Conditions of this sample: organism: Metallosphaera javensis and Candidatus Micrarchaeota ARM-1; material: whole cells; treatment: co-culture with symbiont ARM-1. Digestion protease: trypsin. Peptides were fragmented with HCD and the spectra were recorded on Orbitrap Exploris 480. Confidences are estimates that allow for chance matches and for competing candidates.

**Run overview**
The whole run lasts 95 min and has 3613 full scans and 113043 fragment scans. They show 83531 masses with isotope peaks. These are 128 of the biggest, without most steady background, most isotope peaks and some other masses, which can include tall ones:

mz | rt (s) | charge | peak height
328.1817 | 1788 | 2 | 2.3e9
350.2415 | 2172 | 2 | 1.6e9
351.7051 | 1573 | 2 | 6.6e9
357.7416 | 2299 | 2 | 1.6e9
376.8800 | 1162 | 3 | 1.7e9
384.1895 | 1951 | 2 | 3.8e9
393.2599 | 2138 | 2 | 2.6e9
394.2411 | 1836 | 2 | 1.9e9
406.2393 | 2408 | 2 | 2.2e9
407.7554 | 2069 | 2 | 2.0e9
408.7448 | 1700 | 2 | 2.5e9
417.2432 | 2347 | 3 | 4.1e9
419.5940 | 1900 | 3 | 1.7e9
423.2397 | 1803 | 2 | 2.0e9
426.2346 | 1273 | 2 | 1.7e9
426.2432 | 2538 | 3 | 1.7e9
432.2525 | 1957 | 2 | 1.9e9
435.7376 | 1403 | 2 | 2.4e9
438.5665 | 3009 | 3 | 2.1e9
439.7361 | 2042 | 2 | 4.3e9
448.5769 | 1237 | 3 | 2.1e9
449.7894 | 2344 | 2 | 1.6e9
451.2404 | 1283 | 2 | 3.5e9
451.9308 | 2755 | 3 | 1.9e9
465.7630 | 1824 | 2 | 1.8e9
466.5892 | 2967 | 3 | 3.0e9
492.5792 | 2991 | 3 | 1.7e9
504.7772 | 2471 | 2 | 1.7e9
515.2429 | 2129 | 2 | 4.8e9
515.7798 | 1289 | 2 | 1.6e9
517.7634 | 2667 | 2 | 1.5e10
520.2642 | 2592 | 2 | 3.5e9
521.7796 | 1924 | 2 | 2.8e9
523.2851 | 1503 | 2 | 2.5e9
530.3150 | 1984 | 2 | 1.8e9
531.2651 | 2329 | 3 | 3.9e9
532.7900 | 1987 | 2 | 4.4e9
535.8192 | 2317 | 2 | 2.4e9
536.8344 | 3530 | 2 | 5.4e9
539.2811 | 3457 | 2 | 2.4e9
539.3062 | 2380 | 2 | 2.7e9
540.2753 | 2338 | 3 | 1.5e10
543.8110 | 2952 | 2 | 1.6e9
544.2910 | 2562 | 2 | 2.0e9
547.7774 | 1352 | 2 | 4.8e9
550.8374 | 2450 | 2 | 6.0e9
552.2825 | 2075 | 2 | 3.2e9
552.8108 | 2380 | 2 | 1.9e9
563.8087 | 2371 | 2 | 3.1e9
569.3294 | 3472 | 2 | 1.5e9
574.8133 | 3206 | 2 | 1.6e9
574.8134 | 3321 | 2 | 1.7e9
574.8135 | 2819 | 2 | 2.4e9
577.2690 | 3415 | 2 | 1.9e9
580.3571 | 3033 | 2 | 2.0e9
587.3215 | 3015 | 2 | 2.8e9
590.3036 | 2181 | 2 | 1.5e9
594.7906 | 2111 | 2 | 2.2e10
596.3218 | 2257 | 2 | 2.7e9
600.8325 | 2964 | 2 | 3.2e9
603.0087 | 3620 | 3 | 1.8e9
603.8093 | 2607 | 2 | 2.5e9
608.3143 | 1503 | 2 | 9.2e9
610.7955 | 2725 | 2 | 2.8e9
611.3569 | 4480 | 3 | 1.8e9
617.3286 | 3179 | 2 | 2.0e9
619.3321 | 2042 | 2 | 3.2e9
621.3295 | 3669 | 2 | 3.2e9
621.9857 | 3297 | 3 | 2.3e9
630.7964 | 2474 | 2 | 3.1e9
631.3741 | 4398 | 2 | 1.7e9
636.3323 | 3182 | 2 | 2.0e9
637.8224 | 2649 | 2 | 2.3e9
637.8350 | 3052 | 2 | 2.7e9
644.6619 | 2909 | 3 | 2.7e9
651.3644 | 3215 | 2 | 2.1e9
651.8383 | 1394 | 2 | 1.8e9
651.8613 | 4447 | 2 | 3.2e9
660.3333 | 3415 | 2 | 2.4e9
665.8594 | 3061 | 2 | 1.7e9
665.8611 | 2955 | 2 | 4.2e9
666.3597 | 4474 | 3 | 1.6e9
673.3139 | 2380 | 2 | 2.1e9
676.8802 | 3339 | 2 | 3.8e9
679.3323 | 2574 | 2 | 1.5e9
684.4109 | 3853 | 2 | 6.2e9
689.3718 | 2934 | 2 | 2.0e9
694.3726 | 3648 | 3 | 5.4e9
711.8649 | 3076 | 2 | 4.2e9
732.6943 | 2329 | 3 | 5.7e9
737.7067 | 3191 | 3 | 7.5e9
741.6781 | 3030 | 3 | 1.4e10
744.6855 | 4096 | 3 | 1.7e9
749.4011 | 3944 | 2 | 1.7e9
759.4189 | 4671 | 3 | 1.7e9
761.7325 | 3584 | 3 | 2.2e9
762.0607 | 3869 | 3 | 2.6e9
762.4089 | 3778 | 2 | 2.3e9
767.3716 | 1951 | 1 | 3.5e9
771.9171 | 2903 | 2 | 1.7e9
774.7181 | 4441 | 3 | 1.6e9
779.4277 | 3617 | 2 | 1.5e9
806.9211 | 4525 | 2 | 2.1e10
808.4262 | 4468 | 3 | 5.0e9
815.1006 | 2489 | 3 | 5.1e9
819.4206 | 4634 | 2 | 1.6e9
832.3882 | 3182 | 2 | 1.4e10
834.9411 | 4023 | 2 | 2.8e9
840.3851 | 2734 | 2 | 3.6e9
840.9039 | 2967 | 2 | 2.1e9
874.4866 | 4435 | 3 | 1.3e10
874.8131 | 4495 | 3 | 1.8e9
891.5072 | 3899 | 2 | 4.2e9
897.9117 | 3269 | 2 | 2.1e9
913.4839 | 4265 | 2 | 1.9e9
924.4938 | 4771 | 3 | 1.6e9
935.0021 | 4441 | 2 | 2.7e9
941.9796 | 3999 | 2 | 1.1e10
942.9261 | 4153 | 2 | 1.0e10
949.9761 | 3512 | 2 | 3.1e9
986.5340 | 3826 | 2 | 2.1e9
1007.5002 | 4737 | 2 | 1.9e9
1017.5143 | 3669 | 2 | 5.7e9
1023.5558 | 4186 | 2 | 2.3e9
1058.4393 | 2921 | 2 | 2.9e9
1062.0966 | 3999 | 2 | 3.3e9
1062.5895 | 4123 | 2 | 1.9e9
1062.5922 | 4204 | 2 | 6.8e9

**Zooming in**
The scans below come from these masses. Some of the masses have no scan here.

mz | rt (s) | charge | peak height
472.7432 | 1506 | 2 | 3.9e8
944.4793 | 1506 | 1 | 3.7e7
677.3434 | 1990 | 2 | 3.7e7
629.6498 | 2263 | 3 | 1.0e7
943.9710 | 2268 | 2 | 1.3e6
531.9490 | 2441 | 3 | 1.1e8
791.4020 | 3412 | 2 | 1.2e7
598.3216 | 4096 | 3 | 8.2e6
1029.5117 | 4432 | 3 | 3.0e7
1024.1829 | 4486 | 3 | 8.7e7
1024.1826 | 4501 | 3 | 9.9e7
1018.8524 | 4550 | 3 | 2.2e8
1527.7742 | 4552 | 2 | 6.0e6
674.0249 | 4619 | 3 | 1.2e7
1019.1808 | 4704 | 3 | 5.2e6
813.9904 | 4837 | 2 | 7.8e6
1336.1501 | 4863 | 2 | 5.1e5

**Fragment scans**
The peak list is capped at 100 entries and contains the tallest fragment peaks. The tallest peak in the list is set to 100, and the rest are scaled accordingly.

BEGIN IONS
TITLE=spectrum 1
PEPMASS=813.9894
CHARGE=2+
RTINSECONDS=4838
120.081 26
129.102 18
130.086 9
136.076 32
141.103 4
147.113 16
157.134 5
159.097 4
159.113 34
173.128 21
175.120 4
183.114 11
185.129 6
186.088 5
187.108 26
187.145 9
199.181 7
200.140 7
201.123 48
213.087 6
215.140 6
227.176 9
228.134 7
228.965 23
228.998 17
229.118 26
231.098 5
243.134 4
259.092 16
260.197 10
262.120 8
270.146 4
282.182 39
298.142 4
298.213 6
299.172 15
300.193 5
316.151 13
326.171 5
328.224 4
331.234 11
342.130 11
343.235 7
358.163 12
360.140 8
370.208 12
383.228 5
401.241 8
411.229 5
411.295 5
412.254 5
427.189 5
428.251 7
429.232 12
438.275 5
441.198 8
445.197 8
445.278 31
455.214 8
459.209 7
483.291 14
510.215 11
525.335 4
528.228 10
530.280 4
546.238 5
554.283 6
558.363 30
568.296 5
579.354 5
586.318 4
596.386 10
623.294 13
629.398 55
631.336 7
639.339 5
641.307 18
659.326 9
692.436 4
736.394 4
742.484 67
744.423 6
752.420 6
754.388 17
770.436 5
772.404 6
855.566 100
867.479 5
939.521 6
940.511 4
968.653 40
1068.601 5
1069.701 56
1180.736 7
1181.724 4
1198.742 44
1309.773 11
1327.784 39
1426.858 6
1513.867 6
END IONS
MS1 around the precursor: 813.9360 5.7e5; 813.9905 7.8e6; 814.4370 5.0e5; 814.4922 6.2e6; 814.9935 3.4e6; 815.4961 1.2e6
Assignments: y1 147.113; y2 260.197; y3 331.234; y4 445.278; y5 558.363; y6 629.398; y7 742.484; y8 855.566; y9 968.653; y10 1069.701; y11 1198.742; y12 1327.784; y13 1426.858; b2 201.123; b3 300.193; b4 429.232; b6 659.326; b7 772.404; y1-H2O 129.102; y1-NH3 130.086; y4-NH3 428.251; y11-H2O 1180.736; y11-NH3 1181.724; y12-H2O 1309.773; b2-H2O 183.114; b3-H2O 282.182; b4-H2O 411.229; b8-H2O 867.479; a2 173.128; a4 401.241; int LA-CO 157.134; int SV-CO 159.113; int LA 185.129; int NA 186.088; int SV 187.108; int TI-CO 187.145; int IL-CO 199.181; int LN-CO 200.140; int ET-H2O 213.087; int TI 215.140; int IL 227.176; int LN 228.134; int VE 229.118; int ET 231.098; int EE 259.092; int SVE-H2O 298.142; int LLA 298.213; int ALN 299.172; int SVE 316.151; int TIL 328.224; int EET-H2O 342.130; int VEE 358.163; int EET 360.140; int ALNA 370.208; int ILLA 411.295; int LALN 412.254; int SVEE 445.197; int VEET 459.209
Hits:
- LSVEETILLALNALK (confidence 0.99)

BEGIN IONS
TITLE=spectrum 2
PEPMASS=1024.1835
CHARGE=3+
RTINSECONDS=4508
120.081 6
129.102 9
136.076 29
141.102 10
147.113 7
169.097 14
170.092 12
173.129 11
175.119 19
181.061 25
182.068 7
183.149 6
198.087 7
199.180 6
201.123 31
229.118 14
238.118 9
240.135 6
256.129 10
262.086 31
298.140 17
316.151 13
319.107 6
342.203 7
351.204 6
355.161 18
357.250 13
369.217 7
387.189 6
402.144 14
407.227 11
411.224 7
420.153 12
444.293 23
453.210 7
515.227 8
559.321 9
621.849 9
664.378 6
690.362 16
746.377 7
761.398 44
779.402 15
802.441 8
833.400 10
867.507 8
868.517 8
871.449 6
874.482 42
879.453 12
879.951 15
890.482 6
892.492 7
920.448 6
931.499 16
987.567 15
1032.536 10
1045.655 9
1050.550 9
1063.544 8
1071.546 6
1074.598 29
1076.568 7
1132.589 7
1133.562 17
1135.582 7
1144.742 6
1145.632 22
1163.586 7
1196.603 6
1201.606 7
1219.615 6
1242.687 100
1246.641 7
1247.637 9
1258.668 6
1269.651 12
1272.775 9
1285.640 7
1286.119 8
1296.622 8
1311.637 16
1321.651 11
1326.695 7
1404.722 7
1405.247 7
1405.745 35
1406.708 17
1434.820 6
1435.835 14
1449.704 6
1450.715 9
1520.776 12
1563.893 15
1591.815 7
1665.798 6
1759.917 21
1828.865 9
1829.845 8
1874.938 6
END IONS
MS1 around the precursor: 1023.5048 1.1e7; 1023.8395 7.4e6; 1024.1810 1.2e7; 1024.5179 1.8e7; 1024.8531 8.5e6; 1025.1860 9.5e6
Assignments: y1 175.119; y4 444.293; y5 559.321; y6 690.362; y7 761.398; y8 874.482; y9 987.567; y10 1074.598; y11 1145.632; y12 1242.687; y12++ 621.849; y13 1405.745; y14 1520.776; y15 1591.815; y17 1759.917; y18 1874.938; y25++ 1269.651; b2 262.086; b3 319.107; b4 420.153; b12 1196.603; b13 1311.637; b17 1665.798; b17++ 833.400; b18 1828.865; y17-H2O++ 871.449; b2-CH4SO 198.087; b4-H2O 402.144; b5-H2O 515.227; b13-CH4SO 1247.637; int PA-CO 141.102; int PA 169.097; int IS-CO 173.129; int IS 201.123; int LD 229.118; int PAS-H2O 238.118; int PAA 240.135; int PAS 256.129; int DPAA 355.161; int PASL 369.217; int SHLD 453.210; imm Y 136.076
Hits:
- NM[Oxidation]GTIGGVISHLDPAADYPASLIAMDAVVR (confidence 0.99)

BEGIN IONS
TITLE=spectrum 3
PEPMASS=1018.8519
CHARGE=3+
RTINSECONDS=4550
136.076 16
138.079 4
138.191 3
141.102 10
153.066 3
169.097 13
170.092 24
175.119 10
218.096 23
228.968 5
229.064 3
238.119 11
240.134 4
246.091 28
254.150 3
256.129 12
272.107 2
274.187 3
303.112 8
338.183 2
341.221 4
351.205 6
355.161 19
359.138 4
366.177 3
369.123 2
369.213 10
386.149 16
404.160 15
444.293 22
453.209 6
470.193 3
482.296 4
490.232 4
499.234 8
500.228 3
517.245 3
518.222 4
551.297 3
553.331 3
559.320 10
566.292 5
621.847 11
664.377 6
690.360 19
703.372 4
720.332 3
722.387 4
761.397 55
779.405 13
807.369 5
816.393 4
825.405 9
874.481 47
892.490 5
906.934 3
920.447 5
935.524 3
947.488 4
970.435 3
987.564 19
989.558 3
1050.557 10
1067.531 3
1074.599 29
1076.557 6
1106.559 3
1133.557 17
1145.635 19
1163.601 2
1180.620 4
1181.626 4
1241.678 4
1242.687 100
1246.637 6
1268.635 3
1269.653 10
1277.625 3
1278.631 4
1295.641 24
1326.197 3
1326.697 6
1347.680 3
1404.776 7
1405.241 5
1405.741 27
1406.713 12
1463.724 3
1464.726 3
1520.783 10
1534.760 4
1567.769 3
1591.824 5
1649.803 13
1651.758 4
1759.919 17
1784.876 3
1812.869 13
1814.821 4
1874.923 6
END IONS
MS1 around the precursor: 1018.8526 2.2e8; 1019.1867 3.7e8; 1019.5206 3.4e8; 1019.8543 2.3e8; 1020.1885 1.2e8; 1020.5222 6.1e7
Against scan 2, the neutral mass is about 15.99 Da lighter. Recurring here: scan 2's y12, y12++, y13, y14, y15, y17, y18 and y25++. Shifted by that mass: scan 2's b2 to 246.091, b3 to 303.112, b4 to 404.160, b12 to 1180.620, b13 to 1295.641.
Assignments: y1 175.119; y2 274.187; y4 444.293; y5 559.320; y6 690.360; y7 761.397; y8 874.481; y9 987.564; y10 1074.599; y11 1145.635; y12 1242.687; y12++ 621.847; y13 1405.741; y14 1520.783; y15 1591.824; y17 1759.919; y18 1874.923; y21++ 1106.559; y25++ 1269.653; y26++ 1326.197; y28++ 1405.241; b2 246.091; b3 303.112; b4 404.160; b5 517.245; b11 1067.531; b12 1180.620; b13 1295.641; b15 1463.724; b16 1534.760; b17 1649.803; b17++ 825.405; b18 1812.869; b18++ 906.934; b2-NH3 229.064; b4-H2O 386.149; b5-H2O 499.234; b13-H2O 1277.625; b17-H2O++ 816.393; a2 218.096; int PA-CO 141.102; int PA 169.097; int PAS-H2O 238.119; int PAA 240.134; int PAS 256.129; int ISH 338.183; int DPAA 355.161; int HLD 366.177; int PASL 369.213; int SHLD 453.209; int PASLI 482.296; int PAADY 518.222; int PASLIA 553.331; imm Y 136.076; b12 M+1 1181.626; y26++ M+1 1326.697; b15 M+1 1464.726
Hits:
- NMGTIGGVISHLDPAADYPASLIAMDAVVR (confidence 0.99)

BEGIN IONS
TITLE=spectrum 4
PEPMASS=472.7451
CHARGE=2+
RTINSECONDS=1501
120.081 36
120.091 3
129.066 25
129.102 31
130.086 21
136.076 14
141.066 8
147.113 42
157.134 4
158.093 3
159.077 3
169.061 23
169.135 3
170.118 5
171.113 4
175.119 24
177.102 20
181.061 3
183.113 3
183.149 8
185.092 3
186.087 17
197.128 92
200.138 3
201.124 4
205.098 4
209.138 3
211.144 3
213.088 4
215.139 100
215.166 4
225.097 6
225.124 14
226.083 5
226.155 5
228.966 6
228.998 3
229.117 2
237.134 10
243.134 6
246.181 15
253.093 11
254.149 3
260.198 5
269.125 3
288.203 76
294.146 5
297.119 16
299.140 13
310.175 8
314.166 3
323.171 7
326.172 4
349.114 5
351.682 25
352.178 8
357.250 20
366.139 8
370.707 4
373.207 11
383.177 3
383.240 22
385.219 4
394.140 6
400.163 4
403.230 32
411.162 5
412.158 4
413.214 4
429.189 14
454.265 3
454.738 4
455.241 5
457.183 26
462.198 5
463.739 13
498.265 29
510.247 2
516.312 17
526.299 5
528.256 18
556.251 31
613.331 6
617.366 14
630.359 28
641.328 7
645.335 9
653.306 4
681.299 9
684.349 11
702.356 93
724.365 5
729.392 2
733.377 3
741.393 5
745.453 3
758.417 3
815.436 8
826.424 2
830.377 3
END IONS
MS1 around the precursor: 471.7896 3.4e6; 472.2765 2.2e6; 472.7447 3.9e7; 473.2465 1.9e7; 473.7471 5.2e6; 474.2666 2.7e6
Assignments: y1 147.113; y2 246.181; y3 383.240; y4 498.265; y5 645.335; y5++ 323.171; y6 702.356; y6++ 351.682; y7 815.436; b2 243.134; y1-H2O 129.102; y1-NH3 130.086; y5-H2O++ 314.166; y6-H2O 684.349; b2-H2O 225.124; b6-H2O 681.299; a2 215.139; prec-H2O++ 463.739; int FDH 400.163; int GFDH 457.183; imm F 120.081
Hits:
- ELGFDHVK (confidence 0.99)

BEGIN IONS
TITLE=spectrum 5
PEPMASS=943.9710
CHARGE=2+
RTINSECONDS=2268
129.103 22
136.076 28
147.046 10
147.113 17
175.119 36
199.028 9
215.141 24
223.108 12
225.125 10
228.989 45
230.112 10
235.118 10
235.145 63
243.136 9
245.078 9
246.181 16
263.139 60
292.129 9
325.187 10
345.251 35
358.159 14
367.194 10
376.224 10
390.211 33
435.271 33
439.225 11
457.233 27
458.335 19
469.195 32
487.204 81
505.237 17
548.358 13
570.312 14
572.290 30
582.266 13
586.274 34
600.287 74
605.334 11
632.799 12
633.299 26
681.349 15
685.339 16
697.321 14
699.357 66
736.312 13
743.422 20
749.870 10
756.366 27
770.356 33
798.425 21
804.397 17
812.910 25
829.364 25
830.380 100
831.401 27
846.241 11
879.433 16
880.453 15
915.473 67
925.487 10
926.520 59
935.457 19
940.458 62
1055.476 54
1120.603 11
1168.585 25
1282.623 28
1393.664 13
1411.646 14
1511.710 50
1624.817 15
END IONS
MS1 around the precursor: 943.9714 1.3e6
Assignments: y1 175.119; y4 390.211; y5 505.237; y6 633.299; y7 770.356; y9 940.458; y10 1055.476; y11 1168.585; y12 1282.623; y14 1511.710; y14++ 756.366; y15 1624.817; y15++ 812.910; b2 263.139; b3 376.224; b5 605.334; y12-H2O++ 632.799; y13-NH3 1393.664; y13-NH3++ 697.321; b15-H2O++ 804.397; a2 235.145; prec-NH3++ 935.457; imm Y 136.076
Hits:
- YVITQNIDGLHQDAGSR (confidence 0.99)

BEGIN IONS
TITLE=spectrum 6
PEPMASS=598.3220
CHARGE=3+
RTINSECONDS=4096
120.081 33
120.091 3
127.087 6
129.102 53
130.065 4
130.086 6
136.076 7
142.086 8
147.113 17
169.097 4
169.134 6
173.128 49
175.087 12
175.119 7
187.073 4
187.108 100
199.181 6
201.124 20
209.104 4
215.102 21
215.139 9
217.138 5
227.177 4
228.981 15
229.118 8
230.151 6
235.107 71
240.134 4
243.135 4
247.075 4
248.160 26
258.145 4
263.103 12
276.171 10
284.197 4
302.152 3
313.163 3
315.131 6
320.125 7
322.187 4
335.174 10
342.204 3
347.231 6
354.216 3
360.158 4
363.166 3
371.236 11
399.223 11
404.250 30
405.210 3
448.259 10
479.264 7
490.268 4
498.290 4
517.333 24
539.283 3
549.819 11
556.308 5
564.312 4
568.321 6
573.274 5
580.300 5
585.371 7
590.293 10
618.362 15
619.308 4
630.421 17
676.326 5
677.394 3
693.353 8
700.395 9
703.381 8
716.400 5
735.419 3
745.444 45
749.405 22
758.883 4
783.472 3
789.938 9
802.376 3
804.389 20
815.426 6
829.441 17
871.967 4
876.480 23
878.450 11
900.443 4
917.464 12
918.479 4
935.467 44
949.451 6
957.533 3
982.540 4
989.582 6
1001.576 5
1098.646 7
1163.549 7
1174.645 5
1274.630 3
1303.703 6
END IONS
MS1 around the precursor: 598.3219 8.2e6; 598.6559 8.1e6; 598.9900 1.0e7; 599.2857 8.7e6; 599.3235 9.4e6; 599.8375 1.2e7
Assignments: y1 147.113; y2 248.160; y3 347.231; y4 404.250; y5 517.333; y6 630.421; y7 745.444; y8 876.480; y9 989.582; y11 1174.645; y12 1303.703; y13++ 716.400; y14++ 789.938; b2 215.102; b4 490.268; b5 619.308; b6 676.326; b7 804.389; b8 917.464; b10 1163.549; y1-H2O 129.102; y1-NH3 130.086; y2-H2O 230.151; b8-NH3 900.443; b10-H2O++ 573.274; b15-NH3++ 815.426; a2 187.108; int GVT-H2O 240.134; int GVT 258.145; int IIG 284.197; int EGQ 315.131; int DII 342.204; int LMD 360.158; int DIIG 399.223; imm F 120.081
Hits:
- DVFKEGQLMDIIGVTK (confidence 0.99)
Likely co-fragmented peptide: DFGEMGLLGMK (2+, m/z 599.28): b2 263.103; b3 320.125; y3 335.174; y4 448.259; y6 618.362; y7 749.405; y8 878.450; y9 935.467

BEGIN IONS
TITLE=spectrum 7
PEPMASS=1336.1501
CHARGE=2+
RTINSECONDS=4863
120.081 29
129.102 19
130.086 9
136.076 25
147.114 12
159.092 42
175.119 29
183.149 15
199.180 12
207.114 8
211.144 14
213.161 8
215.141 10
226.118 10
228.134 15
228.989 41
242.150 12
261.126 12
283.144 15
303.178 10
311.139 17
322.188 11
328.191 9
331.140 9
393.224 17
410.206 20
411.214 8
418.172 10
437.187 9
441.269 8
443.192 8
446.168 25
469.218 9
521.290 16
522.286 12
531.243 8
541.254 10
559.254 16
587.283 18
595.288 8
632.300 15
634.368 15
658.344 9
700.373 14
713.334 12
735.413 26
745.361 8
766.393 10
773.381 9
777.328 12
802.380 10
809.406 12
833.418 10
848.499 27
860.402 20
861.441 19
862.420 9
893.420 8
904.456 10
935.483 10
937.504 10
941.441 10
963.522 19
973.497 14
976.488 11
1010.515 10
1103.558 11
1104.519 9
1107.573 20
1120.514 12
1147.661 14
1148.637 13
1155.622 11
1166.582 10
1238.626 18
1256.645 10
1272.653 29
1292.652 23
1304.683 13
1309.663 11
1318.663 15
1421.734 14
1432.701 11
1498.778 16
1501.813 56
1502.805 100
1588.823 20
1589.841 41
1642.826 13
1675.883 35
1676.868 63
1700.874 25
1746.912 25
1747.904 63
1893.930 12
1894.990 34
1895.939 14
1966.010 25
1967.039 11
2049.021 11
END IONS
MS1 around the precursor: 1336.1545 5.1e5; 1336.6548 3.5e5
Assignments: y1 175.119; y2 322.188; y3 393.224; y4 521.290; y5 634.368; y6 735.413; y7 848.499; y8 963.522; y10 1147.661; y13 1501.813; y14 1588.823; y15 1675.883; y16 1746.912; b4 446.168; b5 559.254; b7 777.328; b8-CH4SO 860.402; a4 418.172; int SGW 331.140; int M[Oxidation]AFA 437.187; imm F 120.081; imm W 159.092; y13 M+1 1502.805; y16 M+1 1747.904
Hits:
- DSGWIM[Oxidation]AFASSPQEALDLTLQAFR at M+1 (confidence 0.98)

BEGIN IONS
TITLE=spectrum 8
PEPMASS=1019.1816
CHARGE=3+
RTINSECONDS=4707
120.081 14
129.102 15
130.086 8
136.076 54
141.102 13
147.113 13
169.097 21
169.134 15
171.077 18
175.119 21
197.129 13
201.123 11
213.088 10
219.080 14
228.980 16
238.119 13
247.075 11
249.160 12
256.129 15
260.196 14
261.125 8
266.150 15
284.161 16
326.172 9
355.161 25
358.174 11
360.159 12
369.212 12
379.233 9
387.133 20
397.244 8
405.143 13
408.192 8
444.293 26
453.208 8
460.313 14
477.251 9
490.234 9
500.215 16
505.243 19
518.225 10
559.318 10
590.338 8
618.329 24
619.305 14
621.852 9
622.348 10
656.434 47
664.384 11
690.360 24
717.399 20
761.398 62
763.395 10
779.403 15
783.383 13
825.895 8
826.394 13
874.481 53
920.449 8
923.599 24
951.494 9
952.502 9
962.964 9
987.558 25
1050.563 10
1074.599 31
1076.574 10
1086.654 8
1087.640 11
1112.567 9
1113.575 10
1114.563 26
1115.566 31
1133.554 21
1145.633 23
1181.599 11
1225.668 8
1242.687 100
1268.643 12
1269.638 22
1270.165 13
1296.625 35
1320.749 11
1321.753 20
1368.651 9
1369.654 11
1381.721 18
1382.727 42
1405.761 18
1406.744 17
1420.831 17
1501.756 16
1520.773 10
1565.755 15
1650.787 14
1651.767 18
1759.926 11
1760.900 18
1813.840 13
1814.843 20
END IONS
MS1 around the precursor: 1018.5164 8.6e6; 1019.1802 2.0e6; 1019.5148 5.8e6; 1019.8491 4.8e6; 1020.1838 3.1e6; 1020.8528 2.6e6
Relative to scan 3, this peptide measures about 0.99 Da heavier. Recurring here: scan 3's y8, y9, y10, y11, y12, y12++, y13 and y14. Shifted by that mass: scan 3's b2 to 247.075, b4 to 405.143, b5 to 518.225, b12 to 1181.599, b13 to 1296.625.
Assignments: y1 175.119; y4 444.293; y5 559.318; y6 690.360; y7 761.398; y8 874.481; y9 987.558; y10 1074.599; y11 1145.633; y12 1242.687; y12++ 621.852; y13 1405.761; y14 1520.773; b2 247.075; b4 405.143; b5 518.225; b12 1181.599; b13 1296.625; b17 1650.787; b17++ 825.895; b18 1813.840; y12-NH3 1225.668; b4-H2O 387.133; b5-H2O 500.215; a2 219.080; a5 490.234; int PAS-H2O 238.119; int PAS 256.129; int LDP 326.172; int DPAA 355.161; int PASL 369.212; int SHLD 453.208; imm Y 136.076; y12++ M+1 622.348; b17++ M+1 826.394; b18 M+1 1814.843
Hits:
- N[Deamidated]MGTIGGVISHLDPAADYPASLIAMDAVVR (confidence 0.98)

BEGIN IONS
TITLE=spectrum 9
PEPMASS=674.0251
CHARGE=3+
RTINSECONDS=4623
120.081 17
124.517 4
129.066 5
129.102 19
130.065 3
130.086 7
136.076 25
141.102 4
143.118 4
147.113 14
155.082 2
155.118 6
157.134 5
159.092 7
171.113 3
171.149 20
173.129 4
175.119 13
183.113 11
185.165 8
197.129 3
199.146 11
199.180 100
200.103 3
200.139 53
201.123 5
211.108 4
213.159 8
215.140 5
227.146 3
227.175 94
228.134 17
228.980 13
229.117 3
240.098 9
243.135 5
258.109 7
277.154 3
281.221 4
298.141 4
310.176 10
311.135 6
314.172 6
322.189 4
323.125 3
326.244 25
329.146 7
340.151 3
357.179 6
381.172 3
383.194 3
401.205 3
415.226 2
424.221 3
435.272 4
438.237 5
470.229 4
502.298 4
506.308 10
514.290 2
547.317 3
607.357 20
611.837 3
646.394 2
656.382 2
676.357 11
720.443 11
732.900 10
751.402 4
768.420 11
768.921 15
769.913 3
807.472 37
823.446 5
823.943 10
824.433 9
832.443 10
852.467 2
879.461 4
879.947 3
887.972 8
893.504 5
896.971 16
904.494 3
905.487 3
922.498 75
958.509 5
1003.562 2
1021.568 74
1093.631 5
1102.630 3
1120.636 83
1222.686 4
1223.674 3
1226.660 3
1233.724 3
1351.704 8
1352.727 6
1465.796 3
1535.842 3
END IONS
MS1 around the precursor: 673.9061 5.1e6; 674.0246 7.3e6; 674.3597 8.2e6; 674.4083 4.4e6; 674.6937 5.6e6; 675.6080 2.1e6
Assignments: y1 147.113; y2 310.176; y4 438.237; y7 751.402; y10 1093.631; y10++ 547.317; y11 1222.686; y11++ 611.837; y12 1351.704; y12++ 676.357; y13++ 732.900; y14 1535.842; y14++ 768.420; y15++ 832.443; y16++ 896.971; b2 228.134; b3 357.179; y1-H2O 129.102; y1-NH3 130.086; y15-H2O++ 823.446; y15-NH3++ 823.943; y16-H2O++ 887.972; b2-NH3 211.108; b3-NH3 340.151; a2 200.139; int EGA-H2O 240.098; int EGA 258.109; int EQA-H2O 311.135; int AIE 314.172; int EQA 329.146; imm Y 136.076; y14++ M+1 768.921
Hits:
- NLEQAIEETIKALEGAYK (confidence 0.99)

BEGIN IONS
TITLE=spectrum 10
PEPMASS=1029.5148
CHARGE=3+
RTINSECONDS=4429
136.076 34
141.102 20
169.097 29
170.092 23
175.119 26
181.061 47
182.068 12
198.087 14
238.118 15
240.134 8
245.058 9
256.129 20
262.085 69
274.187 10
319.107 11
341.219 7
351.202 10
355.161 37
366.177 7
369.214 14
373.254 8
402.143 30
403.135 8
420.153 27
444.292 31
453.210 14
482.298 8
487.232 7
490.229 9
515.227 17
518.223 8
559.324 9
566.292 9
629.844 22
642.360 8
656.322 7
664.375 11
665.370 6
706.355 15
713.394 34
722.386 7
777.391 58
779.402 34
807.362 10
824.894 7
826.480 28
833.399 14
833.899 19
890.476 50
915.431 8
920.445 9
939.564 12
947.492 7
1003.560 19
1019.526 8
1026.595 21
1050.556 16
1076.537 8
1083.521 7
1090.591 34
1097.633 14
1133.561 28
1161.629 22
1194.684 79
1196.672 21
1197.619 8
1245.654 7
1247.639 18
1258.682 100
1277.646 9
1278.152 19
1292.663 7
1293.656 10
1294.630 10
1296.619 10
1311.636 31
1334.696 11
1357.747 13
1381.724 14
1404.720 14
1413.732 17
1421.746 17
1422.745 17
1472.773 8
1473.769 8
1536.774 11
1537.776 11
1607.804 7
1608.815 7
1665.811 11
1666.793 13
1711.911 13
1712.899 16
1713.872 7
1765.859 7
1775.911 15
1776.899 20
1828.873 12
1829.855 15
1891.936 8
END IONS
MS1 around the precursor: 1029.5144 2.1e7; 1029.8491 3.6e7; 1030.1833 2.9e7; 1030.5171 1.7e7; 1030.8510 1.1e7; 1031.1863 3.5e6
Against scan 2, the neutral mass is about 15.99 Da heavier. Shared peaks include scan 2's b2, b3, b4, b13, b17++, y1, y4 and y5. Moved by the same mass: scan 2's y6 to 706.355, y7 to 777.391, y8 to 890.476, y9 to 1003.560, y10 to 1090.591.
Assignments: y1 175.119; y2 274.187; y3 373.254; y4 444.292; y5 559.324; y6 706.355; y7 777.391; y8 890.476; y9 1003.560; y10 1090.591; y11 1161.629; y12 1258.682; y12++ 629.844; y13 1421.746; y14 1536.774; y15 1607.804; y17 1775.911; y25++ 1277.646; b2 262.085; b3 319.107; b4 420.153; b11 1083.521; b13 1311.636; b13++ 656.322; b17++ 833.399; y6-CH4SO 642.360; y7-CH4SO 713.394; y8-CH4SO 826.480; y9-CH4SO 939.564; y10-CH4SO 1026.595; y11-CH4SO 1097.633; y12-CH4SO 1194.684; y13-CH4SO 1357.747; y13-NH3 1404.720; y14-CH4SO 1472.773; y25-CH4SO++ 1245.654; b2-CH4SO 198.087; b2-NH3 245.058; b4-H2O 402.143; b5-H2O 515.227; b11-CH4SO 1019.526; b13-CH4SO 1247.639; int PA-CO 141.102; int PA 169.097; int PAS-H2O 238.118; int PAA 240.134; int PAS 256.129; int DPAA 355.161; int HLD 366.177; int PASL 369.214; int SHLD 453.210; int PASLI 482.298; int PAADY 518.223; imm Y 136.076; b17++ M+1 833.899; y25++ M+1 1278.152; y13 M+1 1422.745; y14-CH4SO M+1 1473.769; y14 M+1 1537.776; y15 M+1 1608.815
Hits:
- NM[Oxidation]GTIGGVISHLDPAADYPASLIAM[Oxidation]DAVVR (confidence 0.99)

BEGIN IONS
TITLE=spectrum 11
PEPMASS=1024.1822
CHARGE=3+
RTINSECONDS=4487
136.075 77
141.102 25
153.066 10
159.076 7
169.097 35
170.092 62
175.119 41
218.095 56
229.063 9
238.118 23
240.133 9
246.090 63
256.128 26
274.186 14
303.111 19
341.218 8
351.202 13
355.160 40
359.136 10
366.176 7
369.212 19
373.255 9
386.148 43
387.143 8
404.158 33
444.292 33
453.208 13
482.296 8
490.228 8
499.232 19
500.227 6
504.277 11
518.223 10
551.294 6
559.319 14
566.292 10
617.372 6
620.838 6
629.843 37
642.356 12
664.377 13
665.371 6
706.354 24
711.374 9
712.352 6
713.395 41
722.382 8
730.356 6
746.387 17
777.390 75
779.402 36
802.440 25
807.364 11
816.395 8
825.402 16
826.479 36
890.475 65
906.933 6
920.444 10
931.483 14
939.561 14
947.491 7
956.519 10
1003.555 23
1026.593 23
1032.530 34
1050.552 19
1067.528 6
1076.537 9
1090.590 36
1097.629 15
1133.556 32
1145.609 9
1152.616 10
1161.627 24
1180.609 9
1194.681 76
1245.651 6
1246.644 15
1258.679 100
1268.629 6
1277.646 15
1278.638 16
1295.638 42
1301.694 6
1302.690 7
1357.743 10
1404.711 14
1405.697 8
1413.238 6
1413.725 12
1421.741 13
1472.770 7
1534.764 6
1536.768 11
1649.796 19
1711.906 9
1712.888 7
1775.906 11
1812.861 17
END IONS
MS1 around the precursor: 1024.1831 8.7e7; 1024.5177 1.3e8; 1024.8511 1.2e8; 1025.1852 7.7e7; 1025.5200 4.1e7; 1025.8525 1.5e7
The same precursor as scan 2 and at about the same time. A modification may sit on another residue here, which would move the fragments between the two sites. The peaks in common include that scan's y1, y4 and y5.
Assignments: y1 175.119; y2 274.186; y3 373.255; y4 444.292; y5 559.319; y6 706.354; y7 777.390; y8 890.475; y9 1003.555; y10 1090.590; y11 1161.627; y12 1258.679; y12++ 629.843; y13 1421.741; y13++ 711.374; y14 1536.768; y17 1775.906; y25++ 1277.646; y28++ 1413.238; b2 246.090; b3 303.111; b4 404.158; b8 730.356; b11 1067.528; b12 1180.609; b13 1295.638; b16 1534.764; b17 1649.796; b17++ 825.402; b18 1812.861; b18++ 906.933; y6-CH4SO 642.356; y7-CH4SO 713.395; y8-CH4SO 826.479; y9-CH4SO 939.561; y10-CH4SO 1026.593; y11-CH4SO 1097.629; y12-CH4SO 1194.681; y12-H2O++ 620.838; y13-CH4SO 1357.743; y13-NH3 1404.711; y14-CH4SO 1472.770; y17-CH4SO 1711.906; y25-CH4SO++ 1245.651; b2-NH3 229.063; b4-H2O 386.148; b5-H2O 499.232; b17-H2O++ 816.395; a2 218.095; a12 1152.616; int PA-CO 141.102; int GT 159.076; int PA 169.097; int PAS-H2O 238.118; int PAA 240.133; int PAS 256.128; int DPAA 355.160; int HLD 366.176; int PASL 369.212; int SHLD 453.208; int PASLI 482.296; int PAADY 518.223; imm Y 136.075
Hits:
- NMGTIGGVISHLDPAADYPASLIAM[Oxidation]DAVVR (confidence 0.99)

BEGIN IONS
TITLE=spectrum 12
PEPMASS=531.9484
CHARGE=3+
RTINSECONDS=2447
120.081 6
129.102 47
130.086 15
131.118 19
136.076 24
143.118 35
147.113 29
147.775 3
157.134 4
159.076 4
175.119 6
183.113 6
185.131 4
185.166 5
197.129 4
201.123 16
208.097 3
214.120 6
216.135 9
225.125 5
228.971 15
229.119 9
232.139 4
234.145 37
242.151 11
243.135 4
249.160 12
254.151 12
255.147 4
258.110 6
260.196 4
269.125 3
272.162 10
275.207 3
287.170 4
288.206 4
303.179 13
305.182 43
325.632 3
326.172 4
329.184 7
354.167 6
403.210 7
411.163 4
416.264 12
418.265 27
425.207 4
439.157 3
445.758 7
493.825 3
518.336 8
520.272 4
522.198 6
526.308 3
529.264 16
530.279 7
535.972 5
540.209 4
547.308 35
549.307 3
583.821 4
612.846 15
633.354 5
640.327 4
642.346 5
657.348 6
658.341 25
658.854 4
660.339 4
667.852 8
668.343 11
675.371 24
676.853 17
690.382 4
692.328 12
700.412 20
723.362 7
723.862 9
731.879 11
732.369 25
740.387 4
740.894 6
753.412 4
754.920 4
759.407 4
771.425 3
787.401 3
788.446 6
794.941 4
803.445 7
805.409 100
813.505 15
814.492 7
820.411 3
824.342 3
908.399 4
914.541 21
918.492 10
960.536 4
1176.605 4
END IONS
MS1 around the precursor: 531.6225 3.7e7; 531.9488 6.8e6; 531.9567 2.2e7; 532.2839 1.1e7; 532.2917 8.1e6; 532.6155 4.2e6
Assignments: y1 175.119; y2 232.139; y3 303.179; y4 416.264; y7 700.412; y8 813.505; y9 914.541; y10++ 526.308; y11++ 583.821; y13++ 676.853; b2 242.151; y13-H2O++ 667.852; y13-NH3++ 668.343; y14-H2O++ 731.879; y14-NH3++ 732.369; b2-NH3 225.125
Hits:
- IQGEDHTLGNLIAGR (confidence 0.99)

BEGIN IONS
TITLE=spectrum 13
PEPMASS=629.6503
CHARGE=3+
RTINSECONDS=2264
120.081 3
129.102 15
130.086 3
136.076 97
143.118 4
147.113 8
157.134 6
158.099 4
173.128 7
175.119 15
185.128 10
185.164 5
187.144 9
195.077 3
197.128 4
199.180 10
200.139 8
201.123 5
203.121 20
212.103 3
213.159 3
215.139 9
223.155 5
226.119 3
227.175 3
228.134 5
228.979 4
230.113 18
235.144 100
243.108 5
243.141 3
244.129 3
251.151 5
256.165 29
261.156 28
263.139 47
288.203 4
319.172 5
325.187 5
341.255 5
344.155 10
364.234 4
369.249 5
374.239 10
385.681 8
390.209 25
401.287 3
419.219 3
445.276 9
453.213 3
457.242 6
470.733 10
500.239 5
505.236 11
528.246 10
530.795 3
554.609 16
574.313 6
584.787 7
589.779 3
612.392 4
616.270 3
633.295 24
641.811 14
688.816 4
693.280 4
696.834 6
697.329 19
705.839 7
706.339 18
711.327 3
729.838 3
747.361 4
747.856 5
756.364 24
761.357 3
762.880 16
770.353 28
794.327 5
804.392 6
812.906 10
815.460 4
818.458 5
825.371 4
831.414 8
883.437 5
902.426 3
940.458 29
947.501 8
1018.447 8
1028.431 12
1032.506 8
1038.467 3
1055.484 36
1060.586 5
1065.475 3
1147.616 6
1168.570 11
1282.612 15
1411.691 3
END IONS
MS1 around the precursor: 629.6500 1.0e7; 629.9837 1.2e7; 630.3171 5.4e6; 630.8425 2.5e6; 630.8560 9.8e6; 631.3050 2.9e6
The same neutral mass as scan 5, in a different charge state and at about the same time. The peaks in common include that scan's y6, y7, y9, y10, y11, y12, y14++ and y15++.
Assignments: y1 175.119; y3 319.172; y4 390.209; y5 505.236; y6 633.295; y7 770.353; y7++ 385.681; y8 883.437; y9 940.458; y9++ 470.733; y10 1055.484; y10++ 528.246; y11 1168.570; y11++ 584.787; y12 1282.612; y12++ 641.811; y13++ 705.839; y14++ 756.364; y15++ 812.906; b2 263.139; y6-NH3 616.270; y10-NH3 1038.467; y13-H2O++ 696.834; y13-NH3++ 697.329; y14-H2O++ 747.361; y14-NH3++ 747.856; b15-H2O++ 804.392; a2 235.144; int VI-CO 185.164; int IT-CO 187.144; int IT-H2O 197.128; int NI-CO 200.139; int TQ-H2O 212.103; int VI 213.159; int IT 215.139; int LH-CO 223.155; int NI 228.134; int TQ 230.113; int QN 243.108; int LH 251.151; int TQN 344.155; int ITQN 457.242; imm Y 136.076
Hits:
- YVITQNIDGLHQDAGSR (confidence 0.99)

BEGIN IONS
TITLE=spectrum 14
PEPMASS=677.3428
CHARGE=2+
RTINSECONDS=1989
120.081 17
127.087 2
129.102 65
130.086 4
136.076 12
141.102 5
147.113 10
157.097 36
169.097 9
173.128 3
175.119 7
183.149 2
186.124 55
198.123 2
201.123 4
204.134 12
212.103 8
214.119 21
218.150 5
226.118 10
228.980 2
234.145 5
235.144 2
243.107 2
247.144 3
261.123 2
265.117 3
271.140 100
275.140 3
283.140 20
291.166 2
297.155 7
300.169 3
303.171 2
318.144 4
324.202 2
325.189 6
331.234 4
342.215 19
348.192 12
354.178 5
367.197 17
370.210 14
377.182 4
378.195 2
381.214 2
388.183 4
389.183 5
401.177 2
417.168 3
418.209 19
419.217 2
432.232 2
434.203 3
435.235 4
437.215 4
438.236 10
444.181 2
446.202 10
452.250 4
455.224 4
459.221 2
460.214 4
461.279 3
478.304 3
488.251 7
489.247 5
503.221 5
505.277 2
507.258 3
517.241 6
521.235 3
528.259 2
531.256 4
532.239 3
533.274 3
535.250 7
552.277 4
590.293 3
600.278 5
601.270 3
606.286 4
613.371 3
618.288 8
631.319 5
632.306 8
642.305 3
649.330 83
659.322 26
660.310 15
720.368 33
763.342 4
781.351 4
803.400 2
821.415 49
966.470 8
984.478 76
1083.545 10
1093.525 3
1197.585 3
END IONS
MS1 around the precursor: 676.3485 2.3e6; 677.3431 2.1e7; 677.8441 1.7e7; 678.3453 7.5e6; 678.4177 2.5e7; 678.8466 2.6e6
Assignments: y1 147.113; y2 204.134; y3 367.197; y4 438.236; y5 552.277; y6 649.330; y7 720.368; y8 821.415; y9 984.478; y10 1083.545; y11 1197.585; b2 157.097; b3 271.140; b4 370.210; b5 533.274; y1-NH3 130.086; y2-H2O 186.124; y5-NH3 535.250; y6-NH3 632.306; y8-H2O 803.400; y9-H2O 966.470; y11-H2O++ 590.293; a2 129.102; a4 342.215; a5 505.277; int AP-CO 141.102; int AP 169.097; int PN 212.103; int VN 214.119; int YT 265.117; int APN 283.140; int APNA 354.178; int NVY 377.182; int PNAY 446.202; imm Y 136.076
Hits:
- GVNVYTAPNAYGK (confidence 0.99)

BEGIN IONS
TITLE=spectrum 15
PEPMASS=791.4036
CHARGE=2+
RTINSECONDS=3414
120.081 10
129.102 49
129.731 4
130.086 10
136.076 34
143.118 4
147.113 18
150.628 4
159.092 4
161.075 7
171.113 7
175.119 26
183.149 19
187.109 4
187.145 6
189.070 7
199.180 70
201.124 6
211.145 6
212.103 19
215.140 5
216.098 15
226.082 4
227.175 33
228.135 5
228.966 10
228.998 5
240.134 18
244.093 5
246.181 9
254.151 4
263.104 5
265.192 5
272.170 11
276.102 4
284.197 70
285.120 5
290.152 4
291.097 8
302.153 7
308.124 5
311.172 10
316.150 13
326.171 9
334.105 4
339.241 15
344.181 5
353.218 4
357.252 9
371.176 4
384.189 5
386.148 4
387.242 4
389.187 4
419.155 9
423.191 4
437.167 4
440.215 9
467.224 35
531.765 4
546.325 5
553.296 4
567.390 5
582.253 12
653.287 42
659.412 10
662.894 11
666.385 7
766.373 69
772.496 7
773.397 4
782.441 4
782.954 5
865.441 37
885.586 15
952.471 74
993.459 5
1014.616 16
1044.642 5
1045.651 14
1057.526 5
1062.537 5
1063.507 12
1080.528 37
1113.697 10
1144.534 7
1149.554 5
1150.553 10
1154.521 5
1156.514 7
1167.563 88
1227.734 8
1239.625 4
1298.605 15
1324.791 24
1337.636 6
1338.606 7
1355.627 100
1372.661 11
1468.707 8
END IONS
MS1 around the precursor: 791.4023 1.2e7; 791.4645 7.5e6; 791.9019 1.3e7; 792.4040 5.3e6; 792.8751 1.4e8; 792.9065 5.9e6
Assignments: y1 175.119; y3 467.224; y4 582.253; y5 653.287; y6 766.373; y7 865.441; y8 952.471; y9 1080.528; y10 1167.563; y11 1298.605; y12 1355.627; y13 1468.707; b2 227.175; b3 284.197; y9-NH3 1063.507; y9-H2O++ 531.765; y10-H2O 1149.554; y12-NH3 1338.606; a2 199.180; int LG-CO 143.118; int GM-CO 161.075; int LG 171.113; int SV 187.109; int GM 189.070; int SQ 216.098; int GMS 276.102; int LGM 302.153; int LGMS 389.187; imm Y 136.076
Hits:
- ILGMSQSVIADYER (confidence 0.99)
Likely co-fragmented peptide: EKPNVELILNSVVK (2+, m/z 791.46): y1 147.113; y2 246.181; y5 546.325; y6 659.412; y7 772.496; y9 1014.616; y11 1227.734; y12 1324.791

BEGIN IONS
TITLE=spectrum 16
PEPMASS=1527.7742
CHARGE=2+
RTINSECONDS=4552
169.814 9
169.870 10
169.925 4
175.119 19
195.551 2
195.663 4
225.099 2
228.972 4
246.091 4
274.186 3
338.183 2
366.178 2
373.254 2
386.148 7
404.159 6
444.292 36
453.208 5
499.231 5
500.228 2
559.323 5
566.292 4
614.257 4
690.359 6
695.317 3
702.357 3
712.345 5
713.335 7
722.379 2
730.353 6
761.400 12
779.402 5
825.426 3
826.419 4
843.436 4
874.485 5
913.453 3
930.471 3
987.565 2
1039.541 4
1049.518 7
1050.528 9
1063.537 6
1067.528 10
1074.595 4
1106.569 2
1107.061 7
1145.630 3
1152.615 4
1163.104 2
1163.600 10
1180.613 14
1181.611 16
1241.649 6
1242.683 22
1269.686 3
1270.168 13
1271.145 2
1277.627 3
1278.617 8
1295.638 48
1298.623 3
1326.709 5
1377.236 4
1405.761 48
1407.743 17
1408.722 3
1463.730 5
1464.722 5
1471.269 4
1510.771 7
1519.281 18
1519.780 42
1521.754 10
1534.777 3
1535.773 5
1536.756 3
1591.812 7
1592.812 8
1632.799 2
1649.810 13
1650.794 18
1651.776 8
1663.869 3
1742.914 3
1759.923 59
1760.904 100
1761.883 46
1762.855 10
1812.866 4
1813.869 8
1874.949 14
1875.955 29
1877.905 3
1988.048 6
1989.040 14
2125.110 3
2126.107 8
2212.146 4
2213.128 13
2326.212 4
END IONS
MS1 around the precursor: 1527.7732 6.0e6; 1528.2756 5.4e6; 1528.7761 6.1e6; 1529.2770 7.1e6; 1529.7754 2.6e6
The same neutral mass as scan 3, at another charge and at about the same time. The peaks in common include scan 3's y10, y11, y12, y13, y15, y17, y18 and y21++.
Assignments: y1 175.119; y2 274.186; y3 373.254; y4 444.292; y5 559.323; y6 690.359; y7 761.400; y8 874.485; y9 987.565; y10 1074.595; y11 1145.630; y12 1242.683; y13 1405.761; y15 1591.812; y17 1759.923; y18 1874.949; y19 1988.048; y20 2125.110; y21 2212.146; y21++ 1106.569; y22++ 1163.104; b2 246.091; b4 404.159; b8 730.353; b9 843.436; b10 930.471; b11 1067.528; b12 1180.613; b13 1295.638; b15 1463.730; b16 1534.777; b17 1649.810; b18 1812.866; b4-H2O 386.148; b5-H2O 499.231; b7-NH3 614.257; b8-H2O 712.345; b8-NH3 713.335; b9-H2O 825.426; b9-NH3 826.419; b10-NH3 913.453; b11-H2O 1049.518; b12-NH3 1163.600; b13-H2O 1277.627; b13-NH3 1278.617; b17-NH3 1632.799; a8 702.357; a11 1039.541; a12 1152.615; prec-NH3++ 1519.281; int SH 225.099; int ISH 338.183; int HLD 366.178; int SHLD 453.208; b12 M+1 1181.611; b15 M+1 1464.722; prec-NH3++ M+1 1519.780; b16 M+1 1535.773; y15 M+1 1592.812; y18 M+1 1875.955; y19 M+1 1989.040
Hits:
- NMGTIGGVISHLDPAADYPASLIAMDAVVR (confidence 0.99)

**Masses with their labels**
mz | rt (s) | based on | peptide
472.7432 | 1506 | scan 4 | ELGFDHVK
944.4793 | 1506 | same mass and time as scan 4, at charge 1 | ELGFDHVK
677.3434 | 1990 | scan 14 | GVNVYTAPNAYGK
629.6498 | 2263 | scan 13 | YVITQNIDGLHQDAGSR
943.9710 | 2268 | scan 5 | YVITQNIDGLHQDAGSR
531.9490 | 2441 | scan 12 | IQGEDHTLGNLIAGR
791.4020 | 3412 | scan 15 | ILGMSQSVIADYER
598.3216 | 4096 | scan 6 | DVFKEGQLMDIIGVTK
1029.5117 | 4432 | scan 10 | NM[Oxidation]GTIGGVISHLDPAADYPASLIAM[Oxidation]DAVVR
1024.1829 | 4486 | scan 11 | NMGTIGGVISHLDPAADYPASLIAM[Oxidation]DAVVR
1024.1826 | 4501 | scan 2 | NM[Oxidation]GTIGGVISHLDPAADYPASLIAMDAVVR
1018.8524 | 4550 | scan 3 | NMGTIGGVISHLDPAADYPASLIAMDAVVR
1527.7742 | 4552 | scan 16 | NMGTIGGVISHLDPAADYPASLIAMDAVVR
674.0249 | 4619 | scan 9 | NLEQAIEETIKALEGAYK
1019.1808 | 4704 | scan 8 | N[Deamidated]MGTIGGVISHLDPAADYPASLIAMDAVVR
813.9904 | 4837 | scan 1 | LSVEETILLALNALK
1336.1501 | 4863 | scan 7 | DSGWIM[Oxidation]AFASSPQEALDLTLQAFR at M+1